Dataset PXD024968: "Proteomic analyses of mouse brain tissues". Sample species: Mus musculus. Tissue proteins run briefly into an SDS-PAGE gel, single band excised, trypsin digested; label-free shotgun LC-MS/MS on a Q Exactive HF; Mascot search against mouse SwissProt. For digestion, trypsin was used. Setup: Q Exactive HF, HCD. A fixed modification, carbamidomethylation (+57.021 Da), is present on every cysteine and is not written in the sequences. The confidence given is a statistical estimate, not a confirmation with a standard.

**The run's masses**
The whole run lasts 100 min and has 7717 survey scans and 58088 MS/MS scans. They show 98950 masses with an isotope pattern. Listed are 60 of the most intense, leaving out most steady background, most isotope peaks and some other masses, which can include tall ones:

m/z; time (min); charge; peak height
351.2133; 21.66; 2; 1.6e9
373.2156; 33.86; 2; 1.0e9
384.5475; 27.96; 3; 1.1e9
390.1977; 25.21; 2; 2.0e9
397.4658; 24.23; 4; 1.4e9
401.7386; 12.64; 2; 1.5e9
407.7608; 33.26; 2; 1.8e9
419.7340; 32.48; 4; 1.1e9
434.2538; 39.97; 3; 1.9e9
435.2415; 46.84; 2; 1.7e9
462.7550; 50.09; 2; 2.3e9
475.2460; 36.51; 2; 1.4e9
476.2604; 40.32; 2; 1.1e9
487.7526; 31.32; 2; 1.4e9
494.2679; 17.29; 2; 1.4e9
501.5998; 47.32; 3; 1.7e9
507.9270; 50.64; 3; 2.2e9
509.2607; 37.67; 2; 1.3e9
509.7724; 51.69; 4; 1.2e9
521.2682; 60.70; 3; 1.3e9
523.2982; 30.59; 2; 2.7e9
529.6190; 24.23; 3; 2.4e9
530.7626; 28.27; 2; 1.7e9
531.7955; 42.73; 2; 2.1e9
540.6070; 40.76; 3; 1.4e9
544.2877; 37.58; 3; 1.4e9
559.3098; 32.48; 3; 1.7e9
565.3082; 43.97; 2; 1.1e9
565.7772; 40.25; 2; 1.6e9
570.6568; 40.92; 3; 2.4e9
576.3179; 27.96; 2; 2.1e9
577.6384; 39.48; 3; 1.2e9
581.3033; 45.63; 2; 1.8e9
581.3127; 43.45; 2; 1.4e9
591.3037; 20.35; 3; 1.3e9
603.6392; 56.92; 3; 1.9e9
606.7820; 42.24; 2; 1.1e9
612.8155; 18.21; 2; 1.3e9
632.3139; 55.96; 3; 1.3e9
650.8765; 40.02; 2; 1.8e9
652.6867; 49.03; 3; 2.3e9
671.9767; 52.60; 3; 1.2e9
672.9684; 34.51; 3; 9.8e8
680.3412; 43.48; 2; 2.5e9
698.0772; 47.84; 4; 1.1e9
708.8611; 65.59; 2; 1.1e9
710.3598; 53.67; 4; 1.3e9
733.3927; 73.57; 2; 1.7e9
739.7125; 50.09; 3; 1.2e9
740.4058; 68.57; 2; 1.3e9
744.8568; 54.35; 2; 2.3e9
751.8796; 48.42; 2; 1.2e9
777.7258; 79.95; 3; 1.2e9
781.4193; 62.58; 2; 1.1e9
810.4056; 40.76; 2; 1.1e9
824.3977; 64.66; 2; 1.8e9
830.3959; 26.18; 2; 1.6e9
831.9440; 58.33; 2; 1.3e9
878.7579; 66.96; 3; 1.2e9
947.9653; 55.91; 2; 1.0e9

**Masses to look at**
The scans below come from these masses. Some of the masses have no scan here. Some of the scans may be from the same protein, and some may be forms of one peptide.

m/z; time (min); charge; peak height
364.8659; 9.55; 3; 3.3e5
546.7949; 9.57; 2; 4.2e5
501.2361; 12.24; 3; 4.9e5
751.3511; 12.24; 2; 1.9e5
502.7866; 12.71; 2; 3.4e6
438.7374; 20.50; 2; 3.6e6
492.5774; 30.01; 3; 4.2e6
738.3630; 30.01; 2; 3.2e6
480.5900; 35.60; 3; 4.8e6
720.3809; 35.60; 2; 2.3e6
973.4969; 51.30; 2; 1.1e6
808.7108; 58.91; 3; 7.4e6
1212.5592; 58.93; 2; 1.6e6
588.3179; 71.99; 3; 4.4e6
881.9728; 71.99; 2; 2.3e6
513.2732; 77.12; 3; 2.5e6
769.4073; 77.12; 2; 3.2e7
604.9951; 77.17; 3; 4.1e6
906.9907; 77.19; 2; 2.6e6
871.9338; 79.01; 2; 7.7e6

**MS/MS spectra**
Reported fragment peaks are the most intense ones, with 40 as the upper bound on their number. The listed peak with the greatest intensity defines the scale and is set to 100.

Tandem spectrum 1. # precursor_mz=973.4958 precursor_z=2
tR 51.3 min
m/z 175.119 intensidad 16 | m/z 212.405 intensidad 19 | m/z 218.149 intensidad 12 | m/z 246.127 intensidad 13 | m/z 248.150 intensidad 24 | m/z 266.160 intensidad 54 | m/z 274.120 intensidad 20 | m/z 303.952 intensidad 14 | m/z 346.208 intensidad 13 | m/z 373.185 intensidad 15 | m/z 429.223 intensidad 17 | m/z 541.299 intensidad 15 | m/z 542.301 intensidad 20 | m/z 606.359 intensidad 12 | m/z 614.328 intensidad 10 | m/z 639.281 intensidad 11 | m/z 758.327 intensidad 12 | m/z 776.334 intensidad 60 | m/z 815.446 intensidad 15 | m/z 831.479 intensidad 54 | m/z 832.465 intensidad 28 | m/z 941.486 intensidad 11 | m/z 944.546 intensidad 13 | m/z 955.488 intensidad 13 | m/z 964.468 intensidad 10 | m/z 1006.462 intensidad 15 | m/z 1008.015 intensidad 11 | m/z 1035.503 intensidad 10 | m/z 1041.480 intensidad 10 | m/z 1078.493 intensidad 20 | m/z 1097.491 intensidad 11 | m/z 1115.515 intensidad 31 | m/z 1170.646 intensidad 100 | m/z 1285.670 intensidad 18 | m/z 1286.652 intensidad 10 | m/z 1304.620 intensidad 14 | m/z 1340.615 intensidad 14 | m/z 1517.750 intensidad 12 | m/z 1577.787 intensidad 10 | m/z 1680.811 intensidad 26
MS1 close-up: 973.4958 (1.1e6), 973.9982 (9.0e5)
Labelled peaks: 218.149 -> y2 | 346.208 -> y3 | 606.359 -> y5 | 831.479 -> y7 | 944.546 -> y8 | 1170.646 -> y10 | 1285.670 -> y11 | 1517.750 -> y13 | 1680.811 -> y14 | 266.160 -> b2 | 429.223 -> b3 | 776.334 -> b6 | 1115.515 -> b9 | 1340.615 -> b11 | 248.150 -> b2-H2O | 758.327 -> b6-H2O | 1097.491 -> b9-H2O | 373.185 -> int(PQF) | 614.328 -> int(PQFIQ)
Leading candidate: HKYTMDPELPQFIQAK
Match probability: 0.99

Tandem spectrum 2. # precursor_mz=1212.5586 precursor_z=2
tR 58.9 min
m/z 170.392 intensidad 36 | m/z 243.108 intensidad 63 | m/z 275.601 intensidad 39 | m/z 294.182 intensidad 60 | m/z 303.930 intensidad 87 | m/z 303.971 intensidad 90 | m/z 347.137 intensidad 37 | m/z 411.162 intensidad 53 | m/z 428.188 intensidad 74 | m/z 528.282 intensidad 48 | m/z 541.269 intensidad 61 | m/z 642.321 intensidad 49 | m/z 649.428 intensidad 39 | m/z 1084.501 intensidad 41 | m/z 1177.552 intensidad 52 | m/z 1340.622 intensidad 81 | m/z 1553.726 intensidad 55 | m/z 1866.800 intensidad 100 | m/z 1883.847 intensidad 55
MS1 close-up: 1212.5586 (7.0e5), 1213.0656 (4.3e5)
Labelled peaks: 294.182 -> y2 | 528.282 -> y4 | 642.321 -> y5 | 1177.552 -> y9 | 1340.622 -> y10 | 1553.726 -> y12 | 1883.847 -> y15 | 428.188 -> b4 | 541.269 -> b5 | 1084.501 -> b10 | 1866.800 -> y15-NH3 | 411.162 -> b4-NH3 | 243.108 -> int(NQ)
Leading candidate: NANQIQSDNVYKDEYNSFFK
Match probability: 0.90

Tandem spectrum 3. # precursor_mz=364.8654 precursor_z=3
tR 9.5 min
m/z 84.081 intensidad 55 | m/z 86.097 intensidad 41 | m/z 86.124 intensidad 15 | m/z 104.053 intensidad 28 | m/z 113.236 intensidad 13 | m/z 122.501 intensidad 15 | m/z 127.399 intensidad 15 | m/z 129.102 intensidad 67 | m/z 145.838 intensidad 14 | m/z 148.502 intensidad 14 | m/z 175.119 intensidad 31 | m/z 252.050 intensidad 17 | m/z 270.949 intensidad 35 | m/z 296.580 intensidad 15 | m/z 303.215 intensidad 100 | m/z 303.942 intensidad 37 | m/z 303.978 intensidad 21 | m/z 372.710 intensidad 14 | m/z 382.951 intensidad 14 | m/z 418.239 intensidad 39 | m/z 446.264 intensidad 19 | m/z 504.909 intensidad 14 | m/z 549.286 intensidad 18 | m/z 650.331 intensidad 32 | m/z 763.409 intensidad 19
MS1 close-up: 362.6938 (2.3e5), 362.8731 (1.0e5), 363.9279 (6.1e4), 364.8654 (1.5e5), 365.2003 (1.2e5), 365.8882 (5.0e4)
Labelled peaks: 175.119 -> y1 | 303.215 -> y2 | 418.239 -> y3 | 549.286 -> y4 | 650.331 -> y5 | 763.409 -> y6 | 446.264 -> y7^2 | 84.081 -> imm K-NH3 | 86.097 -> imm L/I | 104.053 -> imm M
Leading candidate: SNKLTMDKR
Match probability: 0.99

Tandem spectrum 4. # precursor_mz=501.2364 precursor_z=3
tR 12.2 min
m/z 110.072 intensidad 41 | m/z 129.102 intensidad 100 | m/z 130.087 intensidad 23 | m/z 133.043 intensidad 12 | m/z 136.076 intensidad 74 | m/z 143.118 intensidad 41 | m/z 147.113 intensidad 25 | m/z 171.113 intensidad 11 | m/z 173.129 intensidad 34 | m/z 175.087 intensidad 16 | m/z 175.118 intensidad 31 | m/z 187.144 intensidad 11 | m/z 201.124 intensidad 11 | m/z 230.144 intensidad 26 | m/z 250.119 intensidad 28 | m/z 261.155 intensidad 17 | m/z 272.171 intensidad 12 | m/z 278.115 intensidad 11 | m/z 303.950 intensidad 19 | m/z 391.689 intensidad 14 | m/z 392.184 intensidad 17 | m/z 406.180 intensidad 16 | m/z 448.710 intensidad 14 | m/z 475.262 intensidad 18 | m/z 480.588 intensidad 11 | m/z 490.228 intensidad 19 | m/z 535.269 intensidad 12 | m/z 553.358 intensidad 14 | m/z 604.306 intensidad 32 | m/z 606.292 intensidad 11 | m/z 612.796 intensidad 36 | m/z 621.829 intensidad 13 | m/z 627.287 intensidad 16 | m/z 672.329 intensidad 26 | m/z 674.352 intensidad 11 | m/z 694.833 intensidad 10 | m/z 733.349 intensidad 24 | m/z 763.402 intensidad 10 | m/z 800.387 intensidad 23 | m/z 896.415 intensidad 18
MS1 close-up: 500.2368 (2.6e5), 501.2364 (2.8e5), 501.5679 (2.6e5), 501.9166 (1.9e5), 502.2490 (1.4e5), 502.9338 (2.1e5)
Labelled peaks: 147.113 -> y1 | 475.262 -> y4 | 604.306 -> y5 | 733.349 -> y6 | 896.415 -> y7 | 448.710 -> y7^2 | 612.796 -> y10^2 | 278.115 -> b2 | 606.292 -> b5 | 129.102 -> y1-H2O | 130.087 -> y1-NH3 | 250.119 -> a2 | 136.076 -> imm Y
Leading candidate: NYKAEYEEDRGK
Match probability: 0.99

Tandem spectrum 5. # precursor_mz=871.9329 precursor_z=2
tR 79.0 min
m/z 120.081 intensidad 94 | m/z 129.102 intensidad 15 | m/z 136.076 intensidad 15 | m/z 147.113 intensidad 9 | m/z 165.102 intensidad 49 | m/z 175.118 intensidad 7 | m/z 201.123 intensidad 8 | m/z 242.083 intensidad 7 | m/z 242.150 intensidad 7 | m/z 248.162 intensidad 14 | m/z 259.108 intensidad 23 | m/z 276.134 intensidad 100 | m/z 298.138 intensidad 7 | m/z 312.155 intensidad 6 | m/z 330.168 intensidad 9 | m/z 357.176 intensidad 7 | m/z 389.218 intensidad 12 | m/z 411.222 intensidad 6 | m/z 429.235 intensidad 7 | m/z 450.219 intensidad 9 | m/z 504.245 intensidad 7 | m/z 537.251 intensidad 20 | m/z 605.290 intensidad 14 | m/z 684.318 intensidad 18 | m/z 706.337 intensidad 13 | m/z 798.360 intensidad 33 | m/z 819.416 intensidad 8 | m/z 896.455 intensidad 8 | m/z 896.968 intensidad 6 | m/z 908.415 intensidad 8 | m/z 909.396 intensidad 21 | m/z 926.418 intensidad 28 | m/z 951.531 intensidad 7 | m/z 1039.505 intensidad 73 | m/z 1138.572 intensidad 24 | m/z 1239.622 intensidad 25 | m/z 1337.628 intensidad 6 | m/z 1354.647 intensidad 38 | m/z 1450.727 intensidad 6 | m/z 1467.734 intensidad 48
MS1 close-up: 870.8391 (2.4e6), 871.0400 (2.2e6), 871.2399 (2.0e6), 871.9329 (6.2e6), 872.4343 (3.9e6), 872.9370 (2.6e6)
Labelled peaks: 147.113 -> y1 | 248.162 -> y2 | 450.219 -> y4 | 537.251 -> y5 | 684.318 -> y6 | 798.360 -> y7 | 926.418 -> y8 | 1039.505 -> y9 | 1138.572 -> y10 | 1239.622 -> y11 | 1354.647 -> y12 | 1467.734 -> y13 | 276.134 -> b2 | 389.218 -> b3 | 504.245 -> b4 | 605.290 -> b5 | 129.102 -> y1-H2O | 908.415 -> y8-H2O | 909.396 -> y8-NH3 | 1337.628 -> y12-NH3 | 259.108 -> b2-NH3 | 201.123 -> int(TV) | 242.150 -> int(QL) | 312.155 -> int(LDT-H2O) | 330.168 -> int(LDT) | 357.176 -> int(QLD) | 429.235 -> int(LDTV) | 120.081 -> imm F
Leading candidate: FQLDTVLQNFSSDTK
Match probability: 0.99

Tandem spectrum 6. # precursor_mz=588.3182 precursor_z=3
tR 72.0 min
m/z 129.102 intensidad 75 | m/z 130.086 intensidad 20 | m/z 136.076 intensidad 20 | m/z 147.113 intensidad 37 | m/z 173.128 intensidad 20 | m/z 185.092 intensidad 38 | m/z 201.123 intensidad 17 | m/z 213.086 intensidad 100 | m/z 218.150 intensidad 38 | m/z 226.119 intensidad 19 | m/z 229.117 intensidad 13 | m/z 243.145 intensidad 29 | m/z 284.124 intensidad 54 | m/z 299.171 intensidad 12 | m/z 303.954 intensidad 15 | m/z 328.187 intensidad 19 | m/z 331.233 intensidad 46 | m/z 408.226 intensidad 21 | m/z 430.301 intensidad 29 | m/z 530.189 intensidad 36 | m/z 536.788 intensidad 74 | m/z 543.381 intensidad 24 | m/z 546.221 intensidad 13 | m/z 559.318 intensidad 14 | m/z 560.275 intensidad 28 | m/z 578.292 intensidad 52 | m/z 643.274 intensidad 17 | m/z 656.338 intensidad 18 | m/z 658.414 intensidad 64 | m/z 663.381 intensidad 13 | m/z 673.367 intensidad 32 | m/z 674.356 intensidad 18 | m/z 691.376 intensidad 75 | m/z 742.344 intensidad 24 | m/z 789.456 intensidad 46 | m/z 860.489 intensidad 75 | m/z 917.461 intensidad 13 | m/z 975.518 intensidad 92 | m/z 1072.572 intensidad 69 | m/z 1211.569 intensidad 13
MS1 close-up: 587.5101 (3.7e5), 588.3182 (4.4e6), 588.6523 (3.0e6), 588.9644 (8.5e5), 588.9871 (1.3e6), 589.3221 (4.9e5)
Labelled peaks: 147.113 -> y1 | 218.150 -> y2 | 331.233 -> y3 | 430.301 -> y4 | 543.381 -> y5 | 658.414 -> y6 | 789.456 -> y7 | 860.489 -> y8 | 975.518 -> y9 | 1072.572 -> y10 | 536.788 -> y10^2 | 243.145 -> b2 | 578.292 -> b5 | 691.376 -> b6 | 129.102 -> y1-H2O | 130.086 -> y1-NH3 | 201.123 -> y2-NH3 | 226.119 -> b2-NH3 | 673.367 -> b6-H2O | 674.356 -> b6-NH3 | 663.381 -> a6 | 185.092 -> int(PD-CO) | 213.086 -> int(PD) | 229.117 -> int(DI) | 284.124 -> int(PDA) | 328.187 -> int(DIV) | 530.189 -> int(PDAMD) | 643.274 -> int(PDAMDI)
Leading candidate: NKFTSIPDAMDIVLAK
Match probability: 0.99

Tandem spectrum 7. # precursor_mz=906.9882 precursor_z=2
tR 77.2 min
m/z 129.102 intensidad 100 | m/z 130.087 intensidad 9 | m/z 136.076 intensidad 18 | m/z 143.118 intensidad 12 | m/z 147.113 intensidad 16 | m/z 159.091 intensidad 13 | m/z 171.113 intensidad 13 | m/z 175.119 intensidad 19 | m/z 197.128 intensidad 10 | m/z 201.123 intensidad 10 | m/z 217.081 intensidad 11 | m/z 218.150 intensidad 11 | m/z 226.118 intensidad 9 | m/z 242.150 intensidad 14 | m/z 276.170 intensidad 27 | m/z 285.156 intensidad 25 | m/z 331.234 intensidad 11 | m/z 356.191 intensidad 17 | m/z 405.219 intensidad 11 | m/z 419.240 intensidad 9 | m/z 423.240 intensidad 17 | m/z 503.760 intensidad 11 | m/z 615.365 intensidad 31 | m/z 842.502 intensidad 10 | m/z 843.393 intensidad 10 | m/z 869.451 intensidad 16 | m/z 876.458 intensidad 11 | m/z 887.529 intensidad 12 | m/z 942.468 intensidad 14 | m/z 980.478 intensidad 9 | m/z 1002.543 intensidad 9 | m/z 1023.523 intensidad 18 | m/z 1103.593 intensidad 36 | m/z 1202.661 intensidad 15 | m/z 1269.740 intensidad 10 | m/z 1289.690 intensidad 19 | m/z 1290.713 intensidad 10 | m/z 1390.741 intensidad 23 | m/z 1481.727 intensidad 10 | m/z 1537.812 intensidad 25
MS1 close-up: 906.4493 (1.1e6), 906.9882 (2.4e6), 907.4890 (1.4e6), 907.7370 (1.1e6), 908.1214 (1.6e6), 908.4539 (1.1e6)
Labelled peaks: 147.113 -> y1 | 218.150 -> y2 | 331.234 -> y3 | 1002.543 -> y9 | 1103.593 -> y10 | 1202.661 -> y11 | 1289.690 -> y12 | 1390.741 -> y13 | 1537.812 -> y14 | 276.170 -> b2 | 423.240 -> b3 | 129.102 -> y1-H2O | 130.087 -> y1-NH3 | 201.123 -> y2-NH3
Leading candidate: FKFTSVTDSLEQVLAK
Match probability: 0.99

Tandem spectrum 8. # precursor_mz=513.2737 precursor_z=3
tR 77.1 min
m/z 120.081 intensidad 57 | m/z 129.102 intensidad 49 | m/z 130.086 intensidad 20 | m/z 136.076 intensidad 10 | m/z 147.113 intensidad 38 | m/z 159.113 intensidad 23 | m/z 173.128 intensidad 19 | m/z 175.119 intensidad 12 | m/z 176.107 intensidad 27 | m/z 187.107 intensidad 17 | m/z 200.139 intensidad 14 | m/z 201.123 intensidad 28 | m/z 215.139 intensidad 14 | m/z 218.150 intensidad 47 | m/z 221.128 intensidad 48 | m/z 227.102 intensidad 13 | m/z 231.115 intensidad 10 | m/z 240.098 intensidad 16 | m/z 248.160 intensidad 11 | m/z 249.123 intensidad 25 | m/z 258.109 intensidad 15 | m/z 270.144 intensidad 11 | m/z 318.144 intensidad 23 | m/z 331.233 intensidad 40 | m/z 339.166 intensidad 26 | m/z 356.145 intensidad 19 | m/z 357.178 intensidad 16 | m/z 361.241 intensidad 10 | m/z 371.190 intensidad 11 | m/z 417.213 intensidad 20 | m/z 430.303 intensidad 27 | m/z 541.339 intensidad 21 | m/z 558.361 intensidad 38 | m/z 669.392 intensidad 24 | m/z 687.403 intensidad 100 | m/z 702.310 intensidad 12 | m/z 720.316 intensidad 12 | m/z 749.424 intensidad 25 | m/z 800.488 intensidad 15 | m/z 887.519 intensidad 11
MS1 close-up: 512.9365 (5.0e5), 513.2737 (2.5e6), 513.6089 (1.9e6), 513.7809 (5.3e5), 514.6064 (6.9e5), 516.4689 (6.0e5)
Relative to scan 7, this peptide measures about 275.16 Da lighter. The peaks in common include scan 7's y1, y2 and y3.
Labelled peaks: 147.113 -> y1 | 218.150 -> y2 | 331.233 -> y3 | 430.303 -> y4 | 558.361 -> y5 | 687.403 -> y6 | 800.488 -> y7 | 887.519 -> y8 | 249.123 -> b2 | 129.102 -> y1-H2O | 130.086 -> y1-NH3 | 200.139 -> y2-H2O | 201.123 -> y2-NH3 | 541.339 -> y5-NH3 | 669.392 -> y6-H2O | 231.115 -> b2-H2O | 318.144 -> b3-H2O | 417.213 -> b4-H2O | 720.316 -> b7-H2O | 221.128 -> a2 | 159.113 -> int(SV-CO) | 187.107 -> int(SV) | 240.098 -> int(EQ-H2O) | 258.109 -> int(EQ) | 339.166 -> int(EQV-H2O) | 357.178 -> int(EQV) | 371.190 -> int(LEQ) | 120.081 -> imm F
Leading candidate: FTSVTDSLEQVLAK
Match probability: 0.99

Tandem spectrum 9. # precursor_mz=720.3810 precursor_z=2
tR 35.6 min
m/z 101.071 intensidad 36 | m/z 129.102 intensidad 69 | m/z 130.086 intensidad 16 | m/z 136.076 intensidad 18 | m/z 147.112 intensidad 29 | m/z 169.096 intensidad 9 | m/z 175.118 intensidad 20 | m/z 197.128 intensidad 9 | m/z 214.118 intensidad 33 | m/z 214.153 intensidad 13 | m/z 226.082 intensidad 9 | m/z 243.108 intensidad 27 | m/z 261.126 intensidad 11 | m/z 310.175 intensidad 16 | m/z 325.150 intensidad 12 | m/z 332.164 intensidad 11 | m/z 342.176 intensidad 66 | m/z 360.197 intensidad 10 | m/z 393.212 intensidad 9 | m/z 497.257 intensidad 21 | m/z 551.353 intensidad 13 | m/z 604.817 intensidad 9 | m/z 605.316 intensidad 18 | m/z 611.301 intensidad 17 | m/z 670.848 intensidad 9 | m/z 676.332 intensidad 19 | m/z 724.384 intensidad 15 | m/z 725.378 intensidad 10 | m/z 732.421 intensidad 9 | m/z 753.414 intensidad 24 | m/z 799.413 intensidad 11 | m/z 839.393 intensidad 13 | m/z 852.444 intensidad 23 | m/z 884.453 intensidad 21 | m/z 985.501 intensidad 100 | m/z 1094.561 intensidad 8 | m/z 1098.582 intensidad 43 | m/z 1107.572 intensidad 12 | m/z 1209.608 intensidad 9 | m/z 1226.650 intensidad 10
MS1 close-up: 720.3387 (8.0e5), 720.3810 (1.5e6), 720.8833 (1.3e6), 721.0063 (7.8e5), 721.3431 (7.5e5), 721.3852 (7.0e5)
Labelled peaks: 147.112 -> y1 | 310.175 -> y2 | 551.353 -> y4 | 753.414 -> y6 | 884.453 -> y7 | 985.501 -> y8 | 1098.582 -> y9 | 1226.650 -> y10 | 670.848 -> y11^2 | 214.118 -> b2 | 342.176 -> b3 | 129.102 -> y1-H2O | 130.086 -> y1-NH3 | 1209.608 -> y10-NH3 | 604.817 -> y10-H2O^2 | 605.316 -> y10-NH3^2 | 325.150 -> b3-NH3 | 243.108 -> int(NQ) | 101.071 -> imm Q | 136.076 -> imm Y
Leading candidate: VNQITMSDKLYK
Match probability: 0.99
Probable second peptide in the scan: KMEGDLNEM[+15.9949]EIQLNHANR (3+, m/z 720.01): 175.118 -> y1 | 360.197 -> y3 | 497.257 -> y4 | 611.301 -> y5 | 724.384 -> y6 | 852.444 -> y7 | 1094.561 -> y9

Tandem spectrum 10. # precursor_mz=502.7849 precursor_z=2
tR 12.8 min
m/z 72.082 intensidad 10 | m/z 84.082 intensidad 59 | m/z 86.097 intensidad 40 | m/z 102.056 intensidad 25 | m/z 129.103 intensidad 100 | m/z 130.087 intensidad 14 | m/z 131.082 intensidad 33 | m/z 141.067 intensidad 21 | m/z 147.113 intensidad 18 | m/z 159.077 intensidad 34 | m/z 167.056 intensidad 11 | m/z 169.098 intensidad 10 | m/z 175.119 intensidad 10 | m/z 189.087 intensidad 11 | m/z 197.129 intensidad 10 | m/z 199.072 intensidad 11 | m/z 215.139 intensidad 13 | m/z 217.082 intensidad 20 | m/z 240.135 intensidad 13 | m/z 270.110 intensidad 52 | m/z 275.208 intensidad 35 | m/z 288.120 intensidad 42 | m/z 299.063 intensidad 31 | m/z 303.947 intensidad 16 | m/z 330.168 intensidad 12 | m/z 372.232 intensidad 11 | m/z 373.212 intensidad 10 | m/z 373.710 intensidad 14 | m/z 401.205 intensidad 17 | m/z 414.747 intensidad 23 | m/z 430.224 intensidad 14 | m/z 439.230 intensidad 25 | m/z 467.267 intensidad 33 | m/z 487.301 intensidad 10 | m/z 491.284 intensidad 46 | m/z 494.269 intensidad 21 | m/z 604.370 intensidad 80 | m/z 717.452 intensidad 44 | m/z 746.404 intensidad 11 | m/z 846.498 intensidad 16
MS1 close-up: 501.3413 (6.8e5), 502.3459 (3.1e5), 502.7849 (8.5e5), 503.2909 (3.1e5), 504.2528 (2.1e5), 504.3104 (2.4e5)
Labelled peaks: 147.113 -> y1 | 275.208 -> y2 | 491.284 -> y4 | 604.370 -> y5 | 717.452 -> y6 | 846.498 -> y7 | 467.267 -> y8^2 | 159.077 -> b2 | 288.120 -> b3 | 401.205 -> b4 | 129.103 -> y1-H2O | 130.087 -> y1-NH3 | 414.747 -> y7-H2O^2 | 141.067 -> b2-H2O | 270.110 -> b3-H2O | 131.082 -> a2 | 373.212 -> a4 | 494.269 -> p-NH3^2 | 189.087 -> int(SE-CO) | 199.072 -> int(SE-H2O) | 217.082 -> int(SE) | 330.168 -> int(SEI) | 84.082 -> imm K-NH3 | 86.097 -> imm L/I | 102.056 -> imm E
Leading candidate: ASEIISEKK
Match probability: 0.99

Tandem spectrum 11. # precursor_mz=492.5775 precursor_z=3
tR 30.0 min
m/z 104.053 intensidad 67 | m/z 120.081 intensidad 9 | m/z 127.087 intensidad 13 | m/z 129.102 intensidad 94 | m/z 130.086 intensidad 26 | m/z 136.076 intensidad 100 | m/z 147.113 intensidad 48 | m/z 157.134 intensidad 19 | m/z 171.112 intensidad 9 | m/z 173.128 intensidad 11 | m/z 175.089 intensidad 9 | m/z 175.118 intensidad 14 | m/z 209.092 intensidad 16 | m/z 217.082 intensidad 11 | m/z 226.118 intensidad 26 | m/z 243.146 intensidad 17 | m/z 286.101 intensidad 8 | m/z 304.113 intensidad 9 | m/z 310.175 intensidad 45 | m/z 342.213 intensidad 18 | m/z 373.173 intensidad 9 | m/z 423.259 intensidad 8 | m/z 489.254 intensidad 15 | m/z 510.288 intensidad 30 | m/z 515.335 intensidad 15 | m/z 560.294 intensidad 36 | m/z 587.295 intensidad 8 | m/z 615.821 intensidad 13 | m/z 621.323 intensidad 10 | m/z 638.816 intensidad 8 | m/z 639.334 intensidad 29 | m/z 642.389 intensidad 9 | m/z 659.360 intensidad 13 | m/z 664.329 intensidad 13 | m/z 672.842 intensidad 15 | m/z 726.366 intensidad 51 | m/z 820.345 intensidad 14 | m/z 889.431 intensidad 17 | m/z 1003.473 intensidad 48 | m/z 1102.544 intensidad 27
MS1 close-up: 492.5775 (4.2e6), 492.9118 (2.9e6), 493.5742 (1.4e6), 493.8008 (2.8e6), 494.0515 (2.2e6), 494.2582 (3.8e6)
Labelled peaks: 147.113 -> y1 | 310.175 -> y2 | 423.259 -> y3 | 510.288 -> y4 | 639.334 -> y5 | 726.366 -> y6 | 889.431 -> y7 | 1003.473 -> y8 | 1102.544 -> y9 | 615.821 -> y10^2 | 672.842 -> y11^2 | 587.295 -> b5 | 129.102 -> y1-H2O | 130.086 -> y1-NH3 | 621.323 -> y5-H2O | 664.329 -> y11-NH3^2 | 217.082 -> int(SE) | 243.146 -> int(NK) | 286.101 -> int(SES-H2O) | 304.113 -> int(SES) | 342.213 -> int(NKV) | 104.053 -> imm M | 136.076 -> imm Y
Leading candidate: MNKVNYSESLYK
Match probability: 0.99

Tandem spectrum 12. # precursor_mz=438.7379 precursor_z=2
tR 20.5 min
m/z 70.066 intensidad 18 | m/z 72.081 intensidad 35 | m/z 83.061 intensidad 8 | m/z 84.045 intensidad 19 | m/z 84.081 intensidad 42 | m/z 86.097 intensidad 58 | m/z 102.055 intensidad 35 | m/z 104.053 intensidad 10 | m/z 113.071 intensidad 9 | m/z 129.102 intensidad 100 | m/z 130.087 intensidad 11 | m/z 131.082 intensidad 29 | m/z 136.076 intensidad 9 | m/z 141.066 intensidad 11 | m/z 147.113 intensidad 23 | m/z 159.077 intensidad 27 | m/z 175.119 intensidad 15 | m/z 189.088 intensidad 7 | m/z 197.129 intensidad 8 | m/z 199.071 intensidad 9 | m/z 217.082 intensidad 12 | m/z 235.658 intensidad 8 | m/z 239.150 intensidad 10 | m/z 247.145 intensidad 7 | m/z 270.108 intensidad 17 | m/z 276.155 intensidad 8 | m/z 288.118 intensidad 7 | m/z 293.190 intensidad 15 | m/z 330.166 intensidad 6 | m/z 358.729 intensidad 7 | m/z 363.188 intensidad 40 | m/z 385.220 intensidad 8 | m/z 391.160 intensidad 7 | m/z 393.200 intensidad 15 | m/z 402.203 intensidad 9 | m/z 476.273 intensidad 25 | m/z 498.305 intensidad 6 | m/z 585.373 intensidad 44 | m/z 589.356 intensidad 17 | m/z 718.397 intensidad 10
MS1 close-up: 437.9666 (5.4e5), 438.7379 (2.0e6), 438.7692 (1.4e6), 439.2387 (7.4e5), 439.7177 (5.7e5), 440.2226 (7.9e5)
Compared with scan 10, the neutral mass is about 128.09 Da lighter. The peaks in common include scan 10's b2, b3 and y1. Moved by the same mass: that scan's y4 to 363.188 (y3 here), y5 to 476.273 (y4 here), y6 to 589.356 (y5 here), y7 to 718.397 (y6 here).
Labelled peaks: 147.113 -> y1 | 276.155 -> y2 | 363.188 -> y3 | 476.273 -> y4 | 589.356 -> y5 | 718.397 -> y6 | 159.077 -> b2 | 288.118 -> b3 | 129.102 -> y1-H2O | 130.087 -> y1-NH3 | 141.066 -> b2-H2O | 270.108 -> b3-H2O | 131.082 -> a2 | 330.166 -> int(SEI) | 84.045 -> imm E-H2O | 84.081 -> imm K-NH3 | 86.097 -> imm L/I | 102.055 -> imm E
Leading candidate: ASEIISEK
Match probability: 0.99

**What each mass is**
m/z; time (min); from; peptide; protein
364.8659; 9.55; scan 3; SNKLTMDKR; Neb
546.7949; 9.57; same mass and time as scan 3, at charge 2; SNKLTMDKR; Neb
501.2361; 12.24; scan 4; NYKAEYEEDRGK; Neb
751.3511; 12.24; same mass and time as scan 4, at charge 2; NYKAEYEEDRGK; Neb
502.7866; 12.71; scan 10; ASEIISEKK; Neb
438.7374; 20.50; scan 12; ASEIISEK; Neb
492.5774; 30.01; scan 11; MNKVNYSESLYK; Neb
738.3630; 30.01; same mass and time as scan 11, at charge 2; MNKVNYSESLYK; Neb
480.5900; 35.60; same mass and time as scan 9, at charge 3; VNQITMSDKLYK; Neb
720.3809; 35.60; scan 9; VNQITMSDKLYK; Neb
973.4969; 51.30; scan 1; HKYTMDPELPQFIQAK; Neb
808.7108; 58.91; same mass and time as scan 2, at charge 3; NANQIQSDNVYKDEYNSFFK; Neb
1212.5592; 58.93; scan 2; NANQIQSDNVYKDEYNSFFK; Neb
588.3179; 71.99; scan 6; NKFTSIPDAMDIVLAK; Neb
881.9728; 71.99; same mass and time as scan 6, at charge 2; NKFTSIPDAMDIVLAK; Neb
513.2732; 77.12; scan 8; FTSVTDSLEQVLAK; Neb
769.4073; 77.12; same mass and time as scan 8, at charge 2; FTSVTDSLEQVLAK; Neb
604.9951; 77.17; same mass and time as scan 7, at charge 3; FKFTSVTDSLEQVLAK; Neb
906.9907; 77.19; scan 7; FKFTSVTDSLEQVLAK; Neb
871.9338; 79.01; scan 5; FQLDTVLQNFSSDTK; Neb

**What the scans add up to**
- Scans 1, 2, 3, 4, 5, 6, 7, 8, 9, 10, 11 and 12: 12 peptides of Nebulin (Neb, A0A571BF58). These scans cover residues 402-416, 452-463, 1421-1440, 1509-1524, 1734-1742, 1769-1780, 2433-2441, 2449-2464, 2935-2950 and 2986-2997 of its 7523 residues.